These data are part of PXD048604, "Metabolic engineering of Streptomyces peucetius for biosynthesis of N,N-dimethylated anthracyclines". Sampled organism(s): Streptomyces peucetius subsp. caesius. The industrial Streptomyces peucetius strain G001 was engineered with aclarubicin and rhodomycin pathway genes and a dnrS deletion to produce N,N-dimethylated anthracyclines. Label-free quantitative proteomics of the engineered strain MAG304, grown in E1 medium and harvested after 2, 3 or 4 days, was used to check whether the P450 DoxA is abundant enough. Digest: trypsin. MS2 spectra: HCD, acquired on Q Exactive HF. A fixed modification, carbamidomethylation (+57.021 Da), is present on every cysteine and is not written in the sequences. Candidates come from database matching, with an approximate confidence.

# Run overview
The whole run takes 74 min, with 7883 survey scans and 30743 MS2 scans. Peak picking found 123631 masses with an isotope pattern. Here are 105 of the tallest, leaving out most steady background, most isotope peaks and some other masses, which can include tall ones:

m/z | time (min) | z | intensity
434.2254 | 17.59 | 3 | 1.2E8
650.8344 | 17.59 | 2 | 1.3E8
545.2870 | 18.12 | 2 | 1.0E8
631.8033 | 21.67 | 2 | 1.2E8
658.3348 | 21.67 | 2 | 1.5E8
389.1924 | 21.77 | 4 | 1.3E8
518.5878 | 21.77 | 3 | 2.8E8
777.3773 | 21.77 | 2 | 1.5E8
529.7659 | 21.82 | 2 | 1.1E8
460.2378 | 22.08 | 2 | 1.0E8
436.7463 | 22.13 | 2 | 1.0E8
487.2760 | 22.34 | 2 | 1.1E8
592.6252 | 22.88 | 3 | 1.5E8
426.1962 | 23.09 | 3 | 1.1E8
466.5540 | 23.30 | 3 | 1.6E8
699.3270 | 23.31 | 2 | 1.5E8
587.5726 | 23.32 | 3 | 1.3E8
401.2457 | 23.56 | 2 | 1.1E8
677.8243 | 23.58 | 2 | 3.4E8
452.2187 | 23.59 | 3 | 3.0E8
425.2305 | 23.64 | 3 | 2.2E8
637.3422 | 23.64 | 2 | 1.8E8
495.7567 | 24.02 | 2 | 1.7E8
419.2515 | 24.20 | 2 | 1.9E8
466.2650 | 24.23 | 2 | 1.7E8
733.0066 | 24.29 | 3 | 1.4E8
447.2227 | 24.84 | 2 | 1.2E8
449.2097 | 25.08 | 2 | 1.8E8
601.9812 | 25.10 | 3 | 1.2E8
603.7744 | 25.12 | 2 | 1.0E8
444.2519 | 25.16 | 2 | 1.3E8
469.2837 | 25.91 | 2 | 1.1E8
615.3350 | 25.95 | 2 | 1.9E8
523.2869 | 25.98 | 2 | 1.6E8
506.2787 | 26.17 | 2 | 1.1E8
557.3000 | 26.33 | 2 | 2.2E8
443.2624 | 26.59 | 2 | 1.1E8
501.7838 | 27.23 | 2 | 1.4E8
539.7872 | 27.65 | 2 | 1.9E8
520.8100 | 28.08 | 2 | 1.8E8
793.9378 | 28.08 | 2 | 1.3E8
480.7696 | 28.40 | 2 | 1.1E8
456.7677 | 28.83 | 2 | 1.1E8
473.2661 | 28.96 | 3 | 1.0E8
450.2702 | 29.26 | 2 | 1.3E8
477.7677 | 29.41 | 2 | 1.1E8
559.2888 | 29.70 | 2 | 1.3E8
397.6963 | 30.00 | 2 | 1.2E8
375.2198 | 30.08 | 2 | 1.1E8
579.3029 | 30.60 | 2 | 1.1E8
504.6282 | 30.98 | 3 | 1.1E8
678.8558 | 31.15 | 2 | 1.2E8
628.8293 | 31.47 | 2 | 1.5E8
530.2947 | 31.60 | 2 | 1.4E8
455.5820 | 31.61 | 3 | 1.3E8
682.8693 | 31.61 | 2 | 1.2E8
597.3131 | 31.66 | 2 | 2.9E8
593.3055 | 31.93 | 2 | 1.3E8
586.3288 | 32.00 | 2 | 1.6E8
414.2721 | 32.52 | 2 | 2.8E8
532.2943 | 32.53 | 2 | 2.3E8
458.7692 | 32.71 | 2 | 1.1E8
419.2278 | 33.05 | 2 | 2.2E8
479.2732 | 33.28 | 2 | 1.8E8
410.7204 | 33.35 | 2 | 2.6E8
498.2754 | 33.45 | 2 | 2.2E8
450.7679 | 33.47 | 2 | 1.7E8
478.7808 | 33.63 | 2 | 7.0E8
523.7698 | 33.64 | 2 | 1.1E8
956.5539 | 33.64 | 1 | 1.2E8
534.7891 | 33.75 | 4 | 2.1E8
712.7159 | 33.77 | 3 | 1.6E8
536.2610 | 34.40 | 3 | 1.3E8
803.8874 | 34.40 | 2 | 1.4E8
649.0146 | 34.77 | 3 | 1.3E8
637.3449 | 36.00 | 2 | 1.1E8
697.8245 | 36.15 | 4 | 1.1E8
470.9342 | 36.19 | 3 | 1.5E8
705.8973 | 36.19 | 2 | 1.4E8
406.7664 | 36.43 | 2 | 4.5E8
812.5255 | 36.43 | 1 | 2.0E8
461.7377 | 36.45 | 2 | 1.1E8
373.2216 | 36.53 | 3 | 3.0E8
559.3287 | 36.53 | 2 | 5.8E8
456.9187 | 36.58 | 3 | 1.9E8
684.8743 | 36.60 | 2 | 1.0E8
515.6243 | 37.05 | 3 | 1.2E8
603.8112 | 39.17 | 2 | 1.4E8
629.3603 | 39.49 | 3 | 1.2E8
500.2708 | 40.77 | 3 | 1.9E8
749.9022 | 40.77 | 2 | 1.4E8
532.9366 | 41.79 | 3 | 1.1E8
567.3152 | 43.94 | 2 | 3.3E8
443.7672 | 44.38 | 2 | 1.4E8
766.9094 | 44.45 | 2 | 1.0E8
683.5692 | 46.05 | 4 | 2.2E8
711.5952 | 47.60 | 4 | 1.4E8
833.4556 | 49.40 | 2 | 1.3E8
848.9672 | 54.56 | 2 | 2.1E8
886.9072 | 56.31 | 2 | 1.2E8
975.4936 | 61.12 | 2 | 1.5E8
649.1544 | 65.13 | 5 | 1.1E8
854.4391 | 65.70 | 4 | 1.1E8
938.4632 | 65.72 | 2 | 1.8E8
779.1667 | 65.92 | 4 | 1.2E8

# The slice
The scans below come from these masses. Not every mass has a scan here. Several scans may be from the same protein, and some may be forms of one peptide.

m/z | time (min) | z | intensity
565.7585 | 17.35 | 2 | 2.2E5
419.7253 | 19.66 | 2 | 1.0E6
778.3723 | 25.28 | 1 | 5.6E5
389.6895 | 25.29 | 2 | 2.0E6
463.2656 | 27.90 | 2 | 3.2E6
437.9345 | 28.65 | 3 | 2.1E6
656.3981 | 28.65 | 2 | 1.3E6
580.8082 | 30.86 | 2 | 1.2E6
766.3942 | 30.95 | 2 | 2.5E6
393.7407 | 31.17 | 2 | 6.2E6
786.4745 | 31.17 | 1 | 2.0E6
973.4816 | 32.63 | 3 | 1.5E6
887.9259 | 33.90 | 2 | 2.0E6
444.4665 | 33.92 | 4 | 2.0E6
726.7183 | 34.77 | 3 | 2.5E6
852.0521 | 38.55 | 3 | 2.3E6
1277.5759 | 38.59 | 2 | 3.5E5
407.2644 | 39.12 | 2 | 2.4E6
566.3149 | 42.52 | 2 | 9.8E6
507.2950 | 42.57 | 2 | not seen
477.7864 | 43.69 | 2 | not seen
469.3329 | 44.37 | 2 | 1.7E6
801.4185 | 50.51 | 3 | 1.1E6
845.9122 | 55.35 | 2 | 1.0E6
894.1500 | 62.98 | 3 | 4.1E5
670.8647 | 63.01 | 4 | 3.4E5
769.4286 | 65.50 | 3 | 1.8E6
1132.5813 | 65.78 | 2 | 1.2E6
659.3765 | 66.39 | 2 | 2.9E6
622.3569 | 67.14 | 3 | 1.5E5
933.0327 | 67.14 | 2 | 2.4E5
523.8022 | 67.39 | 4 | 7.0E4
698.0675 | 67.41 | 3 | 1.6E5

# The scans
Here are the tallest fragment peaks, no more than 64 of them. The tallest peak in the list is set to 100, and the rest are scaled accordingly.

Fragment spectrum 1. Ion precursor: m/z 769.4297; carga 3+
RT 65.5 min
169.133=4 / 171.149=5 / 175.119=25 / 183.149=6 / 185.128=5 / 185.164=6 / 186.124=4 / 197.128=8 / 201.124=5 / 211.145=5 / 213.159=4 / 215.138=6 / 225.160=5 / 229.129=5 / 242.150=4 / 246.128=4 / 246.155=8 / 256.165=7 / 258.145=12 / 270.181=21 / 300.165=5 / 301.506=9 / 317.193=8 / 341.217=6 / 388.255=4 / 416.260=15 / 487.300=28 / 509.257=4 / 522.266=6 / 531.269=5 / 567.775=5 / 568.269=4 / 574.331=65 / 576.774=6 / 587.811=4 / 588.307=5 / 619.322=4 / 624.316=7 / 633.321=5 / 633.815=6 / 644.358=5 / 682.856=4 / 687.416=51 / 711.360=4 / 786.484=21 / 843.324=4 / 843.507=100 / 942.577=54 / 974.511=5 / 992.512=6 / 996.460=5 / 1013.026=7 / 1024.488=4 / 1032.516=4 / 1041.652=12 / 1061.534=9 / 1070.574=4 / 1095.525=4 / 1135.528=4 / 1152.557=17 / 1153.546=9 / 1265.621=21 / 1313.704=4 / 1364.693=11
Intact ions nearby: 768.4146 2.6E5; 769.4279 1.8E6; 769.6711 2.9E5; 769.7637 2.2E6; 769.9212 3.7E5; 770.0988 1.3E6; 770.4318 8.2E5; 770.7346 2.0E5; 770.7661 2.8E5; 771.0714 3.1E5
Interpretation: GVLAGELHNTCLVVGVLSAVAAR
Confidence: secure, 99%
Not ruled out: n/a
From: NUDIX hydrolase (OGH68_07670, A0ABY6I303)
Fragment assignments: y1 = 175.119, y2 = 246.155, y3 = 317.193, y4 = 416.260, y5 = 487.300, y6 = 574.331, y7 = 687.416, y8 = 786.484, y9 = 843.507, y10 = 942.577, y11 = 1041.652, b3 = 270.181, b4 = 341.217, b10 = 992.512, b11 = 1152.557, b11 2+ = 576.774, b12 = 1265.621, b12 2+ = 633.321, b13 = 1364.693, b13 2+ = 682.856, y2-NH3 = 229.129, y3-NH3 = 300.165, b10-H2O = 974.511, b11-NH3 = 1135.528, b11-H2O 2+ = 567.775, b11-NH3 2+ = 568.269, b12-H2O 2+ = 624.316, int. LA = 185.128, int. VL-CO = 185.164, int. LS = 201.124, int. VL = 213.159, int. LAG = 242.150, int. VVG = 256.165, int. SAV = 258.145

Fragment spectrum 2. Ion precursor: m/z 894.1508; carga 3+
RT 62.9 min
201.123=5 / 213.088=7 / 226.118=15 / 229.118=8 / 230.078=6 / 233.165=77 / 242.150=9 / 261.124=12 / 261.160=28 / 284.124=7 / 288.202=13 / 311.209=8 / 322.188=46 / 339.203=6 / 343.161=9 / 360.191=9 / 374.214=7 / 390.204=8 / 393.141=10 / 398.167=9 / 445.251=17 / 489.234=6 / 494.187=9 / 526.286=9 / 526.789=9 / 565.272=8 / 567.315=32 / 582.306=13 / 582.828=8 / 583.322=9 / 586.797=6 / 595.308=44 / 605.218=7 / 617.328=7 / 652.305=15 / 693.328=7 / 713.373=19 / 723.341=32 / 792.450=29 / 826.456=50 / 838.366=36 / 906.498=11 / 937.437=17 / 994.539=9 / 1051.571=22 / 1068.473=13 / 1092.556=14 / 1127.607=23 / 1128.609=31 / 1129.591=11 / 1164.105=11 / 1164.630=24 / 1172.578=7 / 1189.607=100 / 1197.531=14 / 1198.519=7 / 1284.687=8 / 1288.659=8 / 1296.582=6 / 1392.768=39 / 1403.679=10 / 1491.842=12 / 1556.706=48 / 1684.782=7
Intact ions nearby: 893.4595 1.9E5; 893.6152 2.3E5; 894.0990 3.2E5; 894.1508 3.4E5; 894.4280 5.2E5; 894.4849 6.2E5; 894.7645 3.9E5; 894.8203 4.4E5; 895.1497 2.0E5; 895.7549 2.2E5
Interpretation: QRLWEIPAGLLDVPGENPLHAAQR
Confidence: secure, 99%
Not ruled out: n/a
From: NUDIX hydrolase (OGH68_07670, A0ABY6I303)
Fragment assignments: y3 = 374.214, y4 = 445.251, y5 = 582.306, y7 = 792.450, y8 = 906.498, y10 = 1092.556, y11 = 1189.607, y11 2+ = 595.308, y12 = 1288.659, y13 = 1403.679, b5 = 713.373, b6 = 826.456, b8 = 994.539, b9 = 1051.571, b9 2+ = 526.286, b10 = 1164.630, b10 2+ = 582.828, b12 = 1392.768, b13 = 1491.842, y11-NH3 = 1172.578, y11-NH3 2+ = 586.797, b4-NH3 = 567.315, int. LD-CO = 201.123, int. PAG = 226.118, int. LD = 229.118, int. AGL = 242.150, int. PGE = 284.124, int. LHA = 322.188, int. IPAG = 339.203, int. PGEN = 398.167, b9 2+ isotope = 526.789

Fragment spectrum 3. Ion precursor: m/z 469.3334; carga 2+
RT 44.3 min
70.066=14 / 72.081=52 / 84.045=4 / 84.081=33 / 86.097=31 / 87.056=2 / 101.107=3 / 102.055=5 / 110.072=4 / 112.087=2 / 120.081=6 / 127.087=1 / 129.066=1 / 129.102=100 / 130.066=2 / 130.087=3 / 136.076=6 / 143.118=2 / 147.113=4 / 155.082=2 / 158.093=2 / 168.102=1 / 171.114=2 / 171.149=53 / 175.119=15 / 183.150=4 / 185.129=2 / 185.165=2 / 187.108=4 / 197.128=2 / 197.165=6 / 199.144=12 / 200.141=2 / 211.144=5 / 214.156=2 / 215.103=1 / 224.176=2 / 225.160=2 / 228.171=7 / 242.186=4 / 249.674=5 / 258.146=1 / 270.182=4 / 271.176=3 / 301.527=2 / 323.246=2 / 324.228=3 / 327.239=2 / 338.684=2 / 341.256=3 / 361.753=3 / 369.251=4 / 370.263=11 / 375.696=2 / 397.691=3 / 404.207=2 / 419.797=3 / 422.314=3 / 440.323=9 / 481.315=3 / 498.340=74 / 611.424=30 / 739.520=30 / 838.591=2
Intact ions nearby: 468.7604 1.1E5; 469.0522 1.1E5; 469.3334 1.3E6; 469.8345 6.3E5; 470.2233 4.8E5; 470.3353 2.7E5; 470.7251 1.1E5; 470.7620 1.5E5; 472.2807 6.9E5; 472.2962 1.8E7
Interpretation: VVKLPLLR
Confidence: secure, 99%
Not ruled out: n/a
From: NAD(P)H-quinone dehydrogenase (OGH68_23020, A0ABY6IAM4)
Fragment assignments: y1 = 175.119, y4 = 498.340, y4 2+ = 249.674, y5 = 611.424, y6 = 739.520, y6 2+ = 370.263, y7 = 838.591, y7 2+ = 419.797, b2 = 199.144, b3 = 327.239, b4 = 440.323, y1-NH3 = 158.093, y2-NH3 = 271.176, y4-NH3 = 481.315, y6-NH3 2+ = 361.753, b4-H2O = 422.314, a2 = 171.149, int. LP-CO = 183.150, int. LP = 211.144, int. VK = 228.171, int. KL = 242.186, int. LPL = 324.228, int. VKL = 341.256, Imm-P = 70.066, Imm-V = 72.081, Imm-K-NH3 = 84.081, Imm-L/I = 86.097, Imm-K = 101.107, Imm-R-NH3 = 112.087

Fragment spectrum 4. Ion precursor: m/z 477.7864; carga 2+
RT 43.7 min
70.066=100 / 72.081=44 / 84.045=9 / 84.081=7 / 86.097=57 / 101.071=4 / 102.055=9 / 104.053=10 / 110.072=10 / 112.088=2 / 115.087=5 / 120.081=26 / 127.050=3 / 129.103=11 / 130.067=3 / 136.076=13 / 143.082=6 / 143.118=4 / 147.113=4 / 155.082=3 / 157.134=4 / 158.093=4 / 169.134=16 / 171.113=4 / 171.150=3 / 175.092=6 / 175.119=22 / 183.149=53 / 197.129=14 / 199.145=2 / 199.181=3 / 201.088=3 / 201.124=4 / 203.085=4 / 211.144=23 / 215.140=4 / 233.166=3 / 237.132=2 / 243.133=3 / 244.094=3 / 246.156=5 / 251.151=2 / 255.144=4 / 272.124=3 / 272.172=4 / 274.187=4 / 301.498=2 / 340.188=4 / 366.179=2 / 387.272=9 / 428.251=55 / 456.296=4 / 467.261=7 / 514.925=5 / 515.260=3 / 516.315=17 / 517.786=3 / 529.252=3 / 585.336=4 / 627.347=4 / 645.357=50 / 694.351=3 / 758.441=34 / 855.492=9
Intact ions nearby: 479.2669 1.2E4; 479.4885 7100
Interpretation: VPLEELVR
Confidence: secure, 99%
Not ruled out: n/a
From: NUDIX hydrolase (OGH68_07670, A0ABY6I303)
Fragment assignments: y1 = 175.119, y2 = 274.187, y3 = 387.272, y4 = 516.315, y5 = 645.357, y6 = 758.441, y7 = 855.492, y7 2+ = 428.251, b2 = 197.129, y1-NH3 = 158.093, y5-H2O = 627.347, a2 = 169.134, int. PL-CO = 183.149, int. PL = 211.144, int. LE-CO = 215.140, int. LE = 243.133, int. PLE = 340.188, Imm-P = 70.066, Imm-V = 72.081, Imm-E-H2O = 84.045, Imm-L/I = 86.097, Imm-E = 102.055, Imm-R-NH3 = 112.088

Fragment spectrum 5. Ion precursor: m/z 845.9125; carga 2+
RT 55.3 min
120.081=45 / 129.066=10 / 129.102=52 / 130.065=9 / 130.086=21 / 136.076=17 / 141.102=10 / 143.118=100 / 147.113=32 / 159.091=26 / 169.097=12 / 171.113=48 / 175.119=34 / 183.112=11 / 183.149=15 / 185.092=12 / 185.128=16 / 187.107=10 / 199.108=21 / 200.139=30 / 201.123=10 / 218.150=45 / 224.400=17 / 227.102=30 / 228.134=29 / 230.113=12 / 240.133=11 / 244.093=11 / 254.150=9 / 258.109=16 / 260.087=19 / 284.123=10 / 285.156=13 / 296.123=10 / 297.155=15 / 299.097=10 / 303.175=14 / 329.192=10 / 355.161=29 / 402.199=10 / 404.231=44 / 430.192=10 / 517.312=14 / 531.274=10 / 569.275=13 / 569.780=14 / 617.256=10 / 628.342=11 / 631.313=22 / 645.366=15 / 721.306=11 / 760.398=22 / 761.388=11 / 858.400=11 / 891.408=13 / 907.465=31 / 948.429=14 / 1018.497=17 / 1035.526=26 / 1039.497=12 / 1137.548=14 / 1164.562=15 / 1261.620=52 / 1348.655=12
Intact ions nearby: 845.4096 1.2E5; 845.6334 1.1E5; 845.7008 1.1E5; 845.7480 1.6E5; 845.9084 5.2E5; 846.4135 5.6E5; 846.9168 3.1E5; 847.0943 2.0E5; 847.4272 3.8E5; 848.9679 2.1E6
Interpretation: GLGDSPEQFDQLWAK
Confidence: secure, 99%
Not ruled out: n/a
Fragment assignments: y1 = 147.113, y2 = 218.150, y3 = 404.231, y4 = 517.312, y5 = 645.366, y6 = 760.398, y7 = 907.465, y8 = 1035.526, y9 = 1164.562, y10 = 1261.620, y10 2+ = 631.313, y11 = 1348.655, b2 = 171.113, b3 = 228.134, b5 = 430.192, y1-H2O = 129.102, y1-NH3 = 130.086, y2-NH3 = 201.123, y5-NH3 = 628.342, y8-NH3 = 1018.497, a2 = 143.118, a3 = 200.139, a5 = 402.199, int. SP = 185.092, int. PE-CO = 199.108, int. PE = 227.102, int. EQ-CO = 230.113, int. DQ = 244.093, int. EQ = 258.109, int. GDS = 260.087, int. PEQ = 355.161, int. PEQFD = 617.256, Imm-F = 120.081, Imm-W = 159.091

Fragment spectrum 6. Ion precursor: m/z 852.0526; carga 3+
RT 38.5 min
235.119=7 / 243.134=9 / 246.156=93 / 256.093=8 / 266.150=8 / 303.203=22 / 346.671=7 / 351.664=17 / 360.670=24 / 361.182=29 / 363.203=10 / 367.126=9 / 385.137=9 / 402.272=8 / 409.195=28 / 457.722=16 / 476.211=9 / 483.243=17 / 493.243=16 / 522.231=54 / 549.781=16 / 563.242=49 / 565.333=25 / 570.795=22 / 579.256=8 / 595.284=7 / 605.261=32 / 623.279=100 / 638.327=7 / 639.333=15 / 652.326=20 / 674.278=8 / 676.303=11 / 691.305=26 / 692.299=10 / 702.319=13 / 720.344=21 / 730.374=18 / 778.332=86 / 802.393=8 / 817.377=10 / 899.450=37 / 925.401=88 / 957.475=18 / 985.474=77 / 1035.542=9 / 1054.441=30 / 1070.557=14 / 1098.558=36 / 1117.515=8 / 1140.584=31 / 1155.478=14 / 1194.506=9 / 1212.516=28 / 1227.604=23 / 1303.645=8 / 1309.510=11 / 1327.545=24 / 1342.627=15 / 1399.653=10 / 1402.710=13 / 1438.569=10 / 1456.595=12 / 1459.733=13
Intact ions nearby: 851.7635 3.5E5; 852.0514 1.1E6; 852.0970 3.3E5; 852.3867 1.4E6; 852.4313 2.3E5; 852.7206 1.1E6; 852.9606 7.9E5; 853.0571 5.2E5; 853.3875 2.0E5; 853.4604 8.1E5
Interpretation: RSYDTPPPALEDGTEFSQSDDAR
Confidence: secure, 99%
Not ruled out: n/a
Fragment assignments: y2 = 246.156, y3 = 361.182, y4 = 476.211, y5 = 563.242, y6 = 691.305, y7 = 778.332, y8 = 925.401, y9 = 1054.441, y10 = 1155.478, y11 = 1212.516, y12 = 1327.545, y13 = 1456.595, b4 = 522.231, b5 = 623.279, b6 2+ = 360.670, b7 = 817.377, b7 2+ = 409.195, b8 2+ = 457.722, b9 = 985.474, b9 2+ = 493.243, b10 = 1098.558, b10 2+ = 549.781, b11 = 1227.604, b12 = 1342.627, b13 = 1399.653, y6-NH3 = 674.278, y11-H2O = 1194.506, y12-H2O = 1309.510, y13-H2O = 1438.569, b5-H2O = 605.261, b6-H2O = 702.319, b6-H2O 2+ = 351.664, a5 = 595.284, a9 = 957.475, a10 = 1070.557, int. LE = 243.134, int. PPA = 266.150, int. PPPA = 363.203
Probably co-isolated: ALKPHLLGSEVM[Oxidation]GSMSPYGVGGGHR, charge 3, m/z 851.77; its peaks: y5 = 483.243, y7 = 639.333, y8 = 802.393, y9 = 899.450, y11 = 1117.515

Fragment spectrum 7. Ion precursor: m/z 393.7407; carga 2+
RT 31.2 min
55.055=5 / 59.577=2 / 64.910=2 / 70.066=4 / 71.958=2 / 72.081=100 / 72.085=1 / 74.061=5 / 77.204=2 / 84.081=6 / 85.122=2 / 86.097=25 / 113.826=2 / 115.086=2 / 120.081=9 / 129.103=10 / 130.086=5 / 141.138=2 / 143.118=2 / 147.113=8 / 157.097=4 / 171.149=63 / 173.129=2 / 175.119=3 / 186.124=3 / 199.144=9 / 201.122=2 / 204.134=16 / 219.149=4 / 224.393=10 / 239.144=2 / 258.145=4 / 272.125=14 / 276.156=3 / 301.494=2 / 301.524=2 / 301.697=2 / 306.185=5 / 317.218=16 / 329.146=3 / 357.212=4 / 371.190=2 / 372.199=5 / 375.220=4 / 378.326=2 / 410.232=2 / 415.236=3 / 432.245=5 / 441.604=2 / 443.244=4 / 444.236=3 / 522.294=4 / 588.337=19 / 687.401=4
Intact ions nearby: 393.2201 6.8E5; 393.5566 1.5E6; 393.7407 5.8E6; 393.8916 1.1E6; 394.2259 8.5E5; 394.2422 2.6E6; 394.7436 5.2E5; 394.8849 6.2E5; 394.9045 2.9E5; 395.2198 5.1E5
Interpretation: VVGVDLGK
Confidence: secure, 99%
Not ruled out: n/a
From: NAD(P)H-quinone dehydrogenase (OGH68_23020, A0ABY6IAM4)
Fragment assignments: y1 = 147.113, y2 = 204.134, y3 = 317.218, y4 = 432.245, y6 = 588.337, y7 = 687.401, b2 = 199.144, y1-H2O = 129.103, y1-NH3 = 130.086, y2-H2O = 186.124, a2 = 171.149, int. VG = 157.097, int. GVD = 272.125, int. VGVD = 371.190, Imm-V = 72.081, Imm-K-NH3 = 84.081, Imm-L/I = 86.097

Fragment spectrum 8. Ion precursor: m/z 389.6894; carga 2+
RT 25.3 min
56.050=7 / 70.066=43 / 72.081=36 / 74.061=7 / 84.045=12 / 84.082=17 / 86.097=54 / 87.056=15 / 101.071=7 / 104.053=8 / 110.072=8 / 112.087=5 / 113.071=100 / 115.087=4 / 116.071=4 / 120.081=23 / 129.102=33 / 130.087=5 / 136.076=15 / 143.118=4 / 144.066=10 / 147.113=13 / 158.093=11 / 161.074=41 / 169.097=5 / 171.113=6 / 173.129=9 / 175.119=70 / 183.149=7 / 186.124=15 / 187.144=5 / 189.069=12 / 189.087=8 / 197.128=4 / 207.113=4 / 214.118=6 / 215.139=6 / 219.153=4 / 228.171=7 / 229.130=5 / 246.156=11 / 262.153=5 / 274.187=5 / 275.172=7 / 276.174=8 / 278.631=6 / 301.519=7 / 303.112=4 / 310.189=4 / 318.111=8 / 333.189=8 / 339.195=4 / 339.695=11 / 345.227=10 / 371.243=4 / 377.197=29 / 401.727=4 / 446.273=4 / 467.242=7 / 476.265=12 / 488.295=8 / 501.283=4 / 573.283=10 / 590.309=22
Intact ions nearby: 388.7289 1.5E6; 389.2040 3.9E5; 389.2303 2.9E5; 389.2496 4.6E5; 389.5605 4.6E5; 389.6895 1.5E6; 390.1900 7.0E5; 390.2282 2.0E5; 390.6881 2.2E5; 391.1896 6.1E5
Interpretation: GMNVMAR
Confidence: secure, 99%
Not ruled out: n/a
From: NAD(P)H-quinone dehydrogenase (OGH68_23020, A0ABY6IAM4)
Fragment assignments: y1 = 175.119, y2 = 246.156, y3 = 377.197, y4 = 476.265, y5 = 590.309, b2 = 189.069, b3 = 303.112, y1-NH3 = 158.093, y2-NH3 = 229.130, y5-NH3 = 573.283, a2 = 161.074, Imm-V = 72.081, Imm-N = 87.056, Imm-M = 104.053, Imm-R-NH3 = 112.087

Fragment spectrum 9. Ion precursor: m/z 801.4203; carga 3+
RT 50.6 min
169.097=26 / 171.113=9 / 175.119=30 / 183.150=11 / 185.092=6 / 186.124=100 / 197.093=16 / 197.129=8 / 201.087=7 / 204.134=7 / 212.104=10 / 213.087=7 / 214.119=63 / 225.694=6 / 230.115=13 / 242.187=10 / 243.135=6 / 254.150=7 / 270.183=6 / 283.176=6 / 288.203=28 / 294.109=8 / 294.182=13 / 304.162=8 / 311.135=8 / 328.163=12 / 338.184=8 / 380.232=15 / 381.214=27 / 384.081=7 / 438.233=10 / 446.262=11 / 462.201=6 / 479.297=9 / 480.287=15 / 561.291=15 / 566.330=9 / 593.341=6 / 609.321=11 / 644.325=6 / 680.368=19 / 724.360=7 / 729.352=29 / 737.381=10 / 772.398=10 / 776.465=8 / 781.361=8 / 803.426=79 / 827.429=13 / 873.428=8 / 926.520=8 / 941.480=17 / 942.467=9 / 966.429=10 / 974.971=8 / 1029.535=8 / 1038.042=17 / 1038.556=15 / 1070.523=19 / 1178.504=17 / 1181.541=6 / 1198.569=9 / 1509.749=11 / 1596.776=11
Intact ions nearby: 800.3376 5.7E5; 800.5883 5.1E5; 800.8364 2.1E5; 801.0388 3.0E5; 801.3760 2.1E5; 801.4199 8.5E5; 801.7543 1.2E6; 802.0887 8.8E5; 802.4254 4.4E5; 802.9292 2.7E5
Interpretation: no confident match

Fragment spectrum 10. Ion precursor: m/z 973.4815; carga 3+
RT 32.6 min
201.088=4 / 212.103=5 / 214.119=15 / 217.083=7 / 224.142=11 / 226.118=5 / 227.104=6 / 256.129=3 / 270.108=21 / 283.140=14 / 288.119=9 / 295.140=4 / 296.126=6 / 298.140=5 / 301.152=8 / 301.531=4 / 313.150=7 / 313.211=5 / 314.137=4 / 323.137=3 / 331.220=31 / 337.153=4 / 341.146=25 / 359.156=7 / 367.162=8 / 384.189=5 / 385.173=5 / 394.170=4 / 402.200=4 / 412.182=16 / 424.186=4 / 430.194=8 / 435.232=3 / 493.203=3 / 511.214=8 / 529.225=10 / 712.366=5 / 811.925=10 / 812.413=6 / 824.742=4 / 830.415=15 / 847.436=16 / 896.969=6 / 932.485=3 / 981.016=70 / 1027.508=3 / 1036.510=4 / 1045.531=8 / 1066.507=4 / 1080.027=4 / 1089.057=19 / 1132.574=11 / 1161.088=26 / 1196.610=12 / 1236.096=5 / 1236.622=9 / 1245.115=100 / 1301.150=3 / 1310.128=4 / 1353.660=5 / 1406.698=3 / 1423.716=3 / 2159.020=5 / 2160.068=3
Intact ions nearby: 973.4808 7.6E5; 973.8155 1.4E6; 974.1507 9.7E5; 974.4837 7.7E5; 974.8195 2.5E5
Interpretation: unidentified

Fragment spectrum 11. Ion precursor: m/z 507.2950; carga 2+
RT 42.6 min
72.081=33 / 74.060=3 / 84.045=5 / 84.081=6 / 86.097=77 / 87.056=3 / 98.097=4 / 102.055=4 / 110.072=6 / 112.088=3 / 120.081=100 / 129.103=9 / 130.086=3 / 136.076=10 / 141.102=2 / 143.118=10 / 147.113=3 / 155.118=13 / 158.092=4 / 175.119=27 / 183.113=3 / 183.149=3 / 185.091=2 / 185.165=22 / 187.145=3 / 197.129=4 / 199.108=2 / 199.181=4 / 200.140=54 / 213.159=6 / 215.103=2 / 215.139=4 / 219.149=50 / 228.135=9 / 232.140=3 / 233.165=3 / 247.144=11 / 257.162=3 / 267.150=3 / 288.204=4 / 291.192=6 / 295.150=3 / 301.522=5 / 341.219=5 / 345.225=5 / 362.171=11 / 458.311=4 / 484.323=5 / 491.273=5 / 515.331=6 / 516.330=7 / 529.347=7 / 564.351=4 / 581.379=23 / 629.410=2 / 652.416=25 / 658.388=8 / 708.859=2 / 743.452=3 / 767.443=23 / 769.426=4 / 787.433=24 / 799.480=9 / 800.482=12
Interpretation: FVDAPPVLR
Confidence: secure, 99%
Not ruled out: n/a
From: DUF2252 domain-containing protein (OGH68_18800, A0ABY6IHV1)
Fragment assignments: y1 = 175.119, y2 = 288.204, y4 = 484.323, y5 = 581.379, y5 2+ = 291.192, y6 = 652.416, y7 = 767.443, b2 = 247.144, b3 = 362.171, y1-NH3 = 158.092, y5-NH3 = 564.351, a2 = 219.149, int. VL-CO = 185.165, int. PV = 197.129, int. VL = 213.159, int. VD = 215.103, Imm-V = 72.081, Imm-L/I = 86.097, Imm-R-NH3 = 112.088, Imm-F = 120.081

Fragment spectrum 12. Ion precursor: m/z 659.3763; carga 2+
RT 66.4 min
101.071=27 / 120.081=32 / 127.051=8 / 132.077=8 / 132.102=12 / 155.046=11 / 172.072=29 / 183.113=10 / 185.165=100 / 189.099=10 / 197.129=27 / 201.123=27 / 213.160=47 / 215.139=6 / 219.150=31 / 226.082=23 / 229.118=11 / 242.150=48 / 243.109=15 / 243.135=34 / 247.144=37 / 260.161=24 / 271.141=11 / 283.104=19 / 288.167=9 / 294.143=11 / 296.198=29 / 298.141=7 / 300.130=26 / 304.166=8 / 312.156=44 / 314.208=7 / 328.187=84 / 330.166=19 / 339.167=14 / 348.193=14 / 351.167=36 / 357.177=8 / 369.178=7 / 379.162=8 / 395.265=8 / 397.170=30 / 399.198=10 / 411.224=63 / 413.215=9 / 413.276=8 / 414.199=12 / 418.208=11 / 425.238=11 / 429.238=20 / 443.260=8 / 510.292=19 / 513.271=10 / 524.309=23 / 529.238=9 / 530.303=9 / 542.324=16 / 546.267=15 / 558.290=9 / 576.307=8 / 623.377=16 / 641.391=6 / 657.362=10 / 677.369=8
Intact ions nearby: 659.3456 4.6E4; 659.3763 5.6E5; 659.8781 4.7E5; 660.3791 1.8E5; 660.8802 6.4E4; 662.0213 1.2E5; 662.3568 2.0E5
Interpretation: LVDLTVFVGNQL
Confidence: secure, 98%
Not ruled out: n/a
Fragment assignments: y1 = 132.102, y2 = 260.161, y5 = 530.303, y6 = 677.369, b2 = 213.160, b3 = 328.187, b5 = 542.324, b6 = 641.391, y2-H2O = 242.150, y2-NH3 = 243.135, y3-NH3 = 357.177, y4-H2O = 413.215, y4-NH3 = 414.199, y5-NH3 = 513.271, b5-H2O = 524.309, b6-H2O = 623.377, a2 = 185.165, int. VGN = 271.141, int. LTV-H2O = 296.198, int. GNQ = 300.130, int. FVG = 304.166, int. DLT-H2O = 312.156, int. LTV = 314.208, int. DLT = 330.166, int. TVF = 348.193, int. VGNQ = 399.198, int. FVGN = 418.208, int. VDLT = 429.238, Imm-Q = 101.071, Imm-F = 120.081

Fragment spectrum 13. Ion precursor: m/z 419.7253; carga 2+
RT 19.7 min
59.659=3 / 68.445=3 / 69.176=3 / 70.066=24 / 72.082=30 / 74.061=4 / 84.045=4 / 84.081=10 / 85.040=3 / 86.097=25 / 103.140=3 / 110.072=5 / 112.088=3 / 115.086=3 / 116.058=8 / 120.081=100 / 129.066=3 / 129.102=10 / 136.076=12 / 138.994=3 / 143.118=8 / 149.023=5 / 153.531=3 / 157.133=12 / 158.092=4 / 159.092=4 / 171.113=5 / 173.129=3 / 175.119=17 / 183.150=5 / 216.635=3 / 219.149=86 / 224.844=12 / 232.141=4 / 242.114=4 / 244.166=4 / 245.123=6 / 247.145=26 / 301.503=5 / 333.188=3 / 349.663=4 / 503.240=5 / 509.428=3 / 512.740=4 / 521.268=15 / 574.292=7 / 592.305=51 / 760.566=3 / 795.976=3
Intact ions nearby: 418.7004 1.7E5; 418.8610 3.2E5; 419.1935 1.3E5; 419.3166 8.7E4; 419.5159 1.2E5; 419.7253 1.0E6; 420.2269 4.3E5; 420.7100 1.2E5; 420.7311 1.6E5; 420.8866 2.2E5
Interpretation: FVATSASR
Confidence: probable, 95%
Not ruled out: n/a
From: Ppx/GppA family phosphatase (OGH68_14240, A0ABY6I6R2)
Fragment assignments: y1 = 175.119, y3 = 333.188, y5 = 521.268, y6 = 592.305, b2 = 247.145, y1-NH3 = 158.092, y2-NH3 = 245.123, y6-H2O = 574.292, a2 = 219.149, int. VA-CO = 143.118, int. VA = 171.113, Imm-V = 72.082, Imm-T = 74.061, Imm-R-NH3 = 112.088, Imm-F = 120.081

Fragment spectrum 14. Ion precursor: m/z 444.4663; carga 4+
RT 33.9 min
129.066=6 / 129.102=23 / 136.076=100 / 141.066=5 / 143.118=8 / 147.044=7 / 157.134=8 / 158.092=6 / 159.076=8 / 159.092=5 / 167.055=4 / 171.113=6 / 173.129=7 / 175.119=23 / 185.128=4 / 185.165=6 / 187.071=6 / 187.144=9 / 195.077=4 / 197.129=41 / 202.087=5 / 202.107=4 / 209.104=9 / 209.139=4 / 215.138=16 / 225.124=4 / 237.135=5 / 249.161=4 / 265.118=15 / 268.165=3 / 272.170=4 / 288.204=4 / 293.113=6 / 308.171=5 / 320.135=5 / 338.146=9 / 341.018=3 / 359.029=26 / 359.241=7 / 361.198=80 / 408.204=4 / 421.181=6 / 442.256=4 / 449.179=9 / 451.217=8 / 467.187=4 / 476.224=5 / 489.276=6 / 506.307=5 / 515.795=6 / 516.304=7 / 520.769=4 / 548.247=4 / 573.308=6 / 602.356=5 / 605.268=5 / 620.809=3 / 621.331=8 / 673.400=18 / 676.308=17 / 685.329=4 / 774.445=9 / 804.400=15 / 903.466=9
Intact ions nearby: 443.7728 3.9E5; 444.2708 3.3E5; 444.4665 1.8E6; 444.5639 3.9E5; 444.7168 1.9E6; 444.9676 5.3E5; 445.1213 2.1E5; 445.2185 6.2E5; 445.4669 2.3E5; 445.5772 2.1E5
Interpretation: ELYEEAHVKAEDWR
Confidence: secure, 99%
Not ruled out: n/a
From: NUDIX hydrolase (OGH68_07670, A0ABY6I303)
Fragment assignments: y1 = 175.119, y2 = 361.198, y3 = 476.224, y4 = 605.268, y5 = 676.308, y6 = 804.400, y7 = 903.466, y8 2+ = 520.769, y10 2+ = 620.809, y11 2+ = 685.329, y1-NH3 = 158.092, b2-H2O = 225.124, a2 = 215.138, int. AH = 209.104, int. HV-CO = 209.139, int. HV = 237.135, int. YE-CO = 265.118, int. YE = 293.113, int. AHV = 308.171, int. EAH-H2O = 320.135, int. EAH = 338.146, int. EEAH = 467.187, Imm-Y = 136.076, Imm-W = 159.092

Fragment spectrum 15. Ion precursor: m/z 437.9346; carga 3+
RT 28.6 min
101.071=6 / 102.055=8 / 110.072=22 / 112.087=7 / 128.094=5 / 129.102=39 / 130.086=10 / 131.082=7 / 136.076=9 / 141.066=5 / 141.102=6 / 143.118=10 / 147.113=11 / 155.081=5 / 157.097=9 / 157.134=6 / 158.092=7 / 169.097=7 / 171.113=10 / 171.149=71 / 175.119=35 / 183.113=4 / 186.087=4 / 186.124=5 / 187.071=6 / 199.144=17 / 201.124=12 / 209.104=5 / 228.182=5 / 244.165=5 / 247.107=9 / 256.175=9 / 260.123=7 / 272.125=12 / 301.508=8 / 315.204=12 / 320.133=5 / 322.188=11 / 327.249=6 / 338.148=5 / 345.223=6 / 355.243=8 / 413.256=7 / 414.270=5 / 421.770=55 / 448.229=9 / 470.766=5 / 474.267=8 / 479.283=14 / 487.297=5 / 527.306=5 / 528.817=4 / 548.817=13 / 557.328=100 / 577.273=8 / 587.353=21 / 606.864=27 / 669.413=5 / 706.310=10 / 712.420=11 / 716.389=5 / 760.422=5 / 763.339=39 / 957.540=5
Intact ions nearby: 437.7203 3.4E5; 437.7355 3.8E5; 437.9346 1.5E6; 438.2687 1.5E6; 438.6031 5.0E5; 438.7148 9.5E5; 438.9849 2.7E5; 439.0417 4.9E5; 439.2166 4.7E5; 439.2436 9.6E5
Interpretation: VVGVDLGKVNRR
Confidence: secure, 99%
Not ruled out: n/a
From: NAD(P)H-quinone dehydrogenase (OGH68_23020, A0ABY6IAM4)
Fragment assignments: y1 = 175.119, y7 2+ = 421.770, y8 2+ = 479.283, y9 2+ = 528.817, y10 2+ = 557.328, y11 2+ = 606.864, b2 = 199.144, y1-NH3 = 158.092, y4-NH3 = 527.306, y6-NH3 = 712.420, y7-NH3 2+ = 413.256, y8-NH3 2+ = 470.766, y10-NH3 2+ = 548.817, a2 = 171.149, int. VG-CO = 129.102, int. LG-CO = 143.118, int. VG = 157.097, int. LG = 171.113, int. GK = 186.124, int. GVD = 272.125, Imm-R-NH3 = 112.087

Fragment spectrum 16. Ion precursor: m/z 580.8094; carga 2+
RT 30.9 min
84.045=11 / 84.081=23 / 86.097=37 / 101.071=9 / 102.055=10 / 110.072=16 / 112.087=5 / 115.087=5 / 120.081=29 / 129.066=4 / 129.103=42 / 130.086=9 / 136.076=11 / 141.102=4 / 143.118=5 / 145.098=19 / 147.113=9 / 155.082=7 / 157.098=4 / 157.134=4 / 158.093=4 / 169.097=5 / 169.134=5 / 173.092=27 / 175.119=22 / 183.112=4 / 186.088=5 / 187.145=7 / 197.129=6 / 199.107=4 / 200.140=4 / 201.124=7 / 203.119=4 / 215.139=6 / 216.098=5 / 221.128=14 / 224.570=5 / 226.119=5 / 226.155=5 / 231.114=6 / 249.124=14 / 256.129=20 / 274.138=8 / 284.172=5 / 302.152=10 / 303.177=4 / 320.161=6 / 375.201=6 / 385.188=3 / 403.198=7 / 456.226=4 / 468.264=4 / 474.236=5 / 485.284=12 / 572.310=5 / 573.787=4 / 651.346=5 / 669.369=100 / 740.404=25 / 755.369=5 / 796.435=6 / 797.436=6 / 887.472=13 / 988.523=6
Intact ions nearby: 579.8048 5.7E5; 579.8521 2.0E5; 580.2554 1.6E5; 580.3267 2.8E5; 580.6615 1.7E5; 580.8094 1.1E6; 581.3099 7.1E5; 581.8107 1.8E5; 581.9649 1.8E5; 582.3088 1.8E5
Interpretation: TATFAPSPGVGR
Confidence: secure, 99%
Not ruled out: n/a
From: Hydroxysqualene dehydroxylase HpnE (hpnE, A0ABY6IFH2)
Fragment assignments: y1 = 175.119, y5 = 485.284, y6 = 572.310, y7 = 669.369, y8 = 740.404, y9 = 887.472, y10 = 988.523, b2 = 173.092, b3 = 274.138, y1-NH3 = 158.093, b2-H2O = 155.082, b3-H2O = 256.129, b4-H2O = 403.198, b5-H2O = 474.236, b8-H2O = 755.369, a2 = 145.098, int. GV-CO = 129.103, int. AP-CO = 141.102, int. GV = 157.098, int. AP = 169.097, int. TF-CO = 221.128, int. TF-H2O = 231.114, int. TF = 249.124, int. ATF-H2O = 302.152, int. ATF = 320.161, Imm-R-NH3 = 112.087, Imm-F = 120.081

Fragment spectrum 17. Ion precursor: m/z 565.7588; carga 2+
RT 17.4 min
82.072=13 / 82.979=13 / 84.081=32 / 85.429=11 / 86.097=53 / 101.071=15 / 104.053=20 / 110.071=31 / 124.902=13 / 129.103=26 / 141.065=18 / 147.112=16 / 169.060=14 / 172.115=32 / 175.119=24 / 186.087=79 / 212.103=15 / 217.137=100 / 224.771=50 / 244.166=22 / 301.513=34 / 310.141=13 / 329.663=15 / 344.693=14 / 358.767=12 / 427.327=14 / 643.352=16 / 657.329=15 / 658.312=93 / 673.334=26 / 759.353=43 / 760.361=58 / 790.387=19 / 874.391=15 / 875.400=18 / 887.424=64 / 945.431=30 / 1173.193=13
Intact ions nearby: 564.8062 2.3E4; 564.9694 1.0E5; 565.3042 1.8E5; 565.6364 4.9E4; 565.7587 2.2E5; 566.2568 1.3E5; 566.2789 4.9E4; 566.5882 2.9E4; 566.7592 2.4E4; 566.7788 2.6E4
Interpretation: ANADTPEDAAR
Confidence: secure, 99%
Not ruled out: n/a
Fragment assignments: y1 = 175.119, y6 = 658.312, y6 2+ = 329.663, y7 = 759.353, y8 = 874.391, y9 = 945.431, b2 = 186.087, b2-NH3 = 169.060

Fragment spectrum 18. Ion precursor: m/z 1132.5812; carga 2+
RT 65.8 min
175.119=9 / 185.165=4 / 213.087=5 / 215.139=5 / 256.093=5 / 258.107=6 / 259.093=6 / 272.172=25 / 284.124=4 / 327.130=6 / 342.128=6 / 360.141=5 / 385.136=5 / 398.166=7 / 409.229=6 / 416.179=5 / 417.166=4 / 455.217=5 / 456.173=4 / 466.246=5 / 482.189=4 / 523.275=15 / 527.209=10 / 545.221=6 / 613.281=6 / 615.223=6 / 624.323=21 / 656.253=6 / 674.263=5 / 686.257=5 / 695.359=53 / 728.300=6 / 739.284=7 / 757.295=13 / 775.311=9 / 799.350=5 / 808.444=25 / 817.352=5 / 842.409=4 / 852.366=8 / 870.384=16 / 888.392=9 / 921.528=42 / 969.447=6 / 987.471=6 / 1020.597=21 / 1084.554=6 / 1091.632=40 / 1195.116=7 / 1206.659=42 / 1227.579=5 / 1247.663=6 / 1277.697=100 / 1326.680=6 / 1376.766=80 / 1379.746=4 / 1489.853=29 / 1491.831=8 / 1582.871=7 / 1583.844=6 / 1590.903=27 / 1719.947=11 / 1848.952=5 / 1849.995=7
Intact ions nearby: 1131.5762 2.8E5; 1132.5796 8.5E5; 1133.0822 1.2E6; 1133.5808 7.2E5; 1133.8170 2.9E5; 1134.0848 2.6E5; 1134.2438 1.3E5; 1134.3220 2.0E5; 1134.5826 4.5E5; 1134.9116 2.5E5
Interpretation: AADGTEETLVADAVLIATGGHPR
Confidence: favoured, 70%
Not ruled out: AADGTEETIVADAVLIATGGHPR (outside chance, 25%)
I/L variants: identical fragment masses.
From: NAD(P)H-quinone dehydrogenase (OGH68_23020, A0ABY6IAM4)
Fragment assignments (top candidate): y1 = 175.119, y2 = 272.172, y3 = 409.229, y5 = 523.275, y6 = 624.323, y7 = 695.359, y8 = 808.444, y9 = 921.528, y10 = 1020.597, y11 = 1091.632, y12 = 1206.659, y13 = 1277.697, y14 = 1376.766, y15 = 1489.853, y16 = 1590.903, y17 = 1719.947, b3 = 258.107, b5 = 416.179, b6 = 545.221, b7 = 674.263, b8 = 775.311, b9 = 888.392, b10 = 987.471, b5-H2O = 398.166, b6-H2O = 527.209, b7-H2O = 656.253, b8-H2O = 757.295, b9-H2O = 870.384, b10-H2O = 969.447, int. TL = 215.139, int. EE = 259.093, int. TEE-H2O = 342.128, int. TEE = 360.141

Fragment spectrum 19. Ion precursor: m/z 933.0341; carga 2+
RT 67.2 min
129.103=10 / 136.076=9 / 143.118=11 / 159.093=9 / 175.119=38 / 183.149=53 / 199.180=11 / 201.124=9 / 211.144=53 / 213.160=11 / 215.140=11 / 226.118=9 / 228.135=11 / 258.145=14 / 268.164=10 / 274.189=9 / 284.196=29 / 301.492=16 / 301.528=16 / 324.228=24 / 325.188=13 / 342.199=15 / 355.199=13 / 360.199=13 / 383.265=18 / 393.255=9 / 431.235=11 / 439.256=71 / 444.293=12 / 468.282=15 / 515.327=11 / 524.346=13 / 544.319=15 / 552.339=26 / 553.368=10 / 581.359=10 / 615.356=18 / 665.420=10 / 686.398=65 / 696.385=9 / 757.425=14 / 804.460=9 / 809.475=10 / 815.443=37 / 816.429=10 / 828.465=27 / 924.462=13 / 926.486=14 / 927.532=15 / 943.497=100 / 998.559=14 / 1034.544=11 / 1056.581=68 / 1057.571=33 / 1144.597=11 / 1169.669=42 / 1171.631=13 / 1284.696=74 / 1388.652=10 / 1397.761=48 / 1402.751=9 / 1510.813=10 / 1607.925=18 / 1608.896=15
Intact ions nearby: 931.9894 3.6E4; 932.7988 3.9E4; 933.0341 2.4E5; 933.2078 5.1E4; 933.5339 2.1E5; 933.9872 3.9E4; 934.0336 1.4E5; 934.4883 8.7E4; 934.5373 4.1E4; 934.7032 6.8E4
Interpretation: SGLPLLDLIQEGNAGLVR
Confidence: secure, 99%
Not ruled out: n/a
From: RNA polymerase sigma factor (OGH68_15070, A0ABY6I6P4)
Fragment assignments: y1 = 175.119, y2 = 274.189, y4 = 444.293, y5 = 515.327, y7 = 686.398, y8 = 815.443, y9 = 943.497, y10 = 1056.581, y11 = 1169.669, y12 = 1284.696, y13 = 1397.761, y15 = 1607.925, y15 2+ = 804.460, b3 = 258.145, b4 = 355.199, b5 = 468.282, b6 = 581.359, b7 = 696.385, b8 = 809.475, y9-NH3 = 926.486, a6 = 553.368, int. LP-CO = 183.149, int. LP = 211.144, int. LV = 213.160, int. GLP = 268.164, int. LPL = 324.228, int. PLLD = 439.256, int. PLLDL = 552.339, int. PLLDLI = 665.420

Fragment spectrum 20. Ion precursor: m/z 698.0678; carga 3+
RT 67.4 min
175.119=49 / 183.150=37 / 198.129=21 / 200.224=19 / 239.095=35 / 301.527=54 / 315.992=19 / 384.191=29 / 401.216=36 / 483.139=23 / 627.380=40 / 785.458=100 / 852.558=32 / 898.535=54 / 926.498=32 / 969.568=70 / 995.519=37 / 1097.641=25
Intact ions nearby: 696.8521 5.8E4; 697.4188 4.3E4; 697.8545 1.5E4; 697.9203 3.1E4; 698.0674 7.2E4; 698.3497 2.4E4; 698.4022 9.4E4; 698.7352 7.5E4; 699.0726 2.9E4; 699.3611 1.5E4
Interpretation: KLSGFDTVFKALSALLPER
Confidence: probable, 90%
Not ruled out: n/a
Fragment assignments: y1 = 175.119, y3 = 401.216, y5 = 627.380, y7 = 785.458, y8 = 898.535, y9 = 969.568, b9 = 995.519, y3-NH3 = 384.191

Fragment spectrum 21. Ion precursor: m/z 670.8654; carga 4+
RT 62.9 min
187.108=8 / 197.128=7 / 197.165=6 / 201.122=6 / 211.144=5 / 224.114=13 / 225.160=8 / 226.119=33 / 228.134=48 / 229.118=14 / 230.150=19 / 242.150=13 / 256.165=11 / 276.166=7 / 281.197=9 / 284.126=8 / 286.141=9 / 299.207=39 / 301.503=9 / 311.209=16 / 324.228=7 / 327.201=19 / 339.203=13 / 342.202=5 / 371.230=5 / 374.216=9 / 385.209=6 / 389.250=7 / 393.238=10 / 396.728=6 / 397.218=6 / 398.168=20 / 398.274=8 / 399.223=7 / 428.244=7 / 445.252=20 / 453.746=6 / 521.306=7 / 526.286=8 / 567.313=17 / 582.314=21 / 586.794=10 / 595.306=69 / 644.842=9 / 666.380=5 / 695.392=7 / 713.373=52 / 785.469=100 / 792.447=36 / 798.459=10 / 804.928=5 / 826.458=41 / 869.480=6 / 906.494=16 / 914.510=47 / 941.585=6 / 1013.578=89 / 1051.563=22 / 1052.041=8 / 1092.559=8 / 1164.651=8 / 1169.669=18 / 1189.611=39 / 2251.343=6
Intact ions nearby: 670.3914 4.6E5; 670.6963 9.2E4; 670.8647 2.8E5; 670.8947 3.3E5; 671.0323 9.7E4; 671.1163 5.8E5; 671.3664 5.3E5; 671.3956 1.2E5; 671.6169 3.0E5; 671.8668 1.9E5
Same neutral mass as scan 2, in a different charge state and at about the same time. The peaks in common include scan 2's y3, y4, y5, y7, y8, y10, y11 and y11 2+.
Interpretation: QRLWEIPAGLLDVPGENPLHAAQR
Confidence: secure, 99%
Not ruled out: n/a
From: NUDIX hydrolase (OGH68_07670, A0ABY6I303)
Fragment assignments: y3 = 374.216, y4 = 445.252, y5 = 582.314, y6 = 695.392, y7 = 792.447, y7 2+ = 396.728, y8 = 906.494, y8 2+ = 453.746, y10 = 1092.559, y11 = 1189.611, y11 2+ = 595.306, y12 2+ = 644.842, b5 = 713.373, b6 = 826.458, b9 = 1051.563, b9 2+ = 526.286, b10 = 1164.651, y11-NH3 2+ = 586.794, b4-NH3 = 567.313, a6 = 798.459, int. PAG = 226.119, int. AGL = 242.150, int. PGE = 284.126, int. IPAG = 339.203, int. LLD = 342.202, int. PGEN = 398.168, int. GLLD = 399.223

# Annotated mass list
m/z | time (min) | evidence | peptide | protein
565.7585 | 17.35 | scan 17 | ANADTPEDAAR | -
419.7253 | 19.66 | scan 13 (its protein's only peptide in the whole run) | FVATSASR | Ppx/GppA family phosphatase (A0ABY6I6R2) (rests on one peptide)
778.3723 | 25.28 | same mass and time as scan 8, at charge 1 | GMNVMAR | NAD(P)H-quinone dehydrogenase (A0ABY6IAM4)
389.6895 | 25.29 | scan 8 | GMNVMAR | NAD(P)H-quinone dehydrogenase (A0ABY6IAM4)
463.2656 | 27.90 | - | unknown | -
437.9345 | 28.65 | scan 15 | VVGVDLGKVNRR | NAD(P)H-quinone dehydrogenase (A0ABY6IAM4)
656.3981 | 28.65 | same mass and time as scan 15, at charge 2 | VVGVDLGKVNRR | NAD(P)H-quinone dehydrogenase (A0ABY6IAM4)
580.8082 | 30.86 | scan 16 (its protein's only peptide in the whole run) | TATFAPSPGVGR | hpnE (rests on one peptide)
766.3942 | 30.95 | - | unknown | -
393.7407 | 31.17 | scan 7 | VVGVDLGK | NAD(P)H-quinone dehydrogenase (A0ABY6IAM4)
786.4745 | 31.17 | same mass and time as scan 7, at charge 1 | VVGVDLGK | NAD(P)H-quinone dehydrogenase (A0ABY6IAM4)
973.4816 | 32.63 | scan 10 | unknown | -
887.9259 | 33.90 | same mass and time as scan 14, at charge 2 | ELYEEAHVKAEDWR | NUDIX hydrolase (A0ABY6I303)
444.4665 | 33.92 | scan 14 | ELYEEAHVKAEDWR | NUDIX hydrolase (A0ABY6I303)
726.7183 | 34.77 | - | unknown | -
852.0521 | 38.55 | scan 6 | RSYDTPPPALEDGTEFSQSDDAR | -
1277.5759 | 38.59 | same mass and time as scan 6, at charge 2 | RSYDTPPPALEDGTEFSQSDDAR | -
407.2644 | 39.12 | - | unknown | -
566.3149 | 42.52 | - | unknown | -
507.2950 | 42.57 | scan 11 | FVDAPPVLR | DUF2252 domain-containing protein (A0ABY6IHV1)
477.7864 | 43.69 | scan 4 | VPLEELVR | NUDIX hydrolase (A0ABY6I303)
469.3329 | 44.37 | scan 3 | VVKLPLLR | NAD(P)H-quinone dehydrogenase (A0ABY6IAM4)
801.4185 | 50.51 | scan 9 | unknown | -
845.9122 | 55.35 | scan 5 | GLGDSPEQFDQLWAK | -
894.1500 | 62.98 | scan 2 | QRLWEIPAGLLDVPGENPLHAAQR | NUDIX hydrolase (A0ABY6I303)
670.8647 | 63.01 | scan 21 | QRLWEIPAGLLDVPGENPLHAAQR | NUDIX hydrolase (A0ABY6I303)
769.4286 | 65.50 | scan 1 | GVLAGELHNTCLVVGVLSAVAAR | NUDIX hydrolase (A0ABY6I303)
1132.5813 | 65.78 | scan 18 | AADGTEETLVADAVLIATGGHPR (I or L uncertain) | NAD(P)H-quinone dehydrogenase (A0ABY6IAM4)
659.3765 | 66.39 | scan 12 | LVDLTVFVGNQL | -
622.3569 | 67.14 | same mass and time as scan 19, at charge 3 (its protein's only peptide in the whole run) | SGLPLLDLIQEGNAGLVR | RNA polymerase sigma factor (A0ABY6I6P4) (rests on one peptide)
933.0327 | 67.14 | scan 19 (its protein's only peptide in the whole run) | SGLPLLDLIQEGNAGLVR | RNA polymerase sigma factor (A0ABY6I6P4) (rests on one peptide)
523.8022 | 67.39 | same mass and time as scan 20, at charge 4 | KLSGFDTVFKALSALLPER | -
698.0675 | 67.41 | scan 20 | KLSGFDTVFKALSALLPER | -

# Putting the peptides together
- Scans 1, 2, 4, 14 and 21: 4 peptides of NUDIX hydrolase (OGH68_07670, A0ABY6I303). These scans cover residues 73-110 and 156-186 of its 208 residues.
- Scans 3, 7, 8, 15 and 18: 5 peptides of NAD(P)H-quinone dehydrogenase (OGH68_23020, A0ABY6IAM4). These scans cover residues 84-95, 141-163, 243-249 and 387-394 of its 479 residues.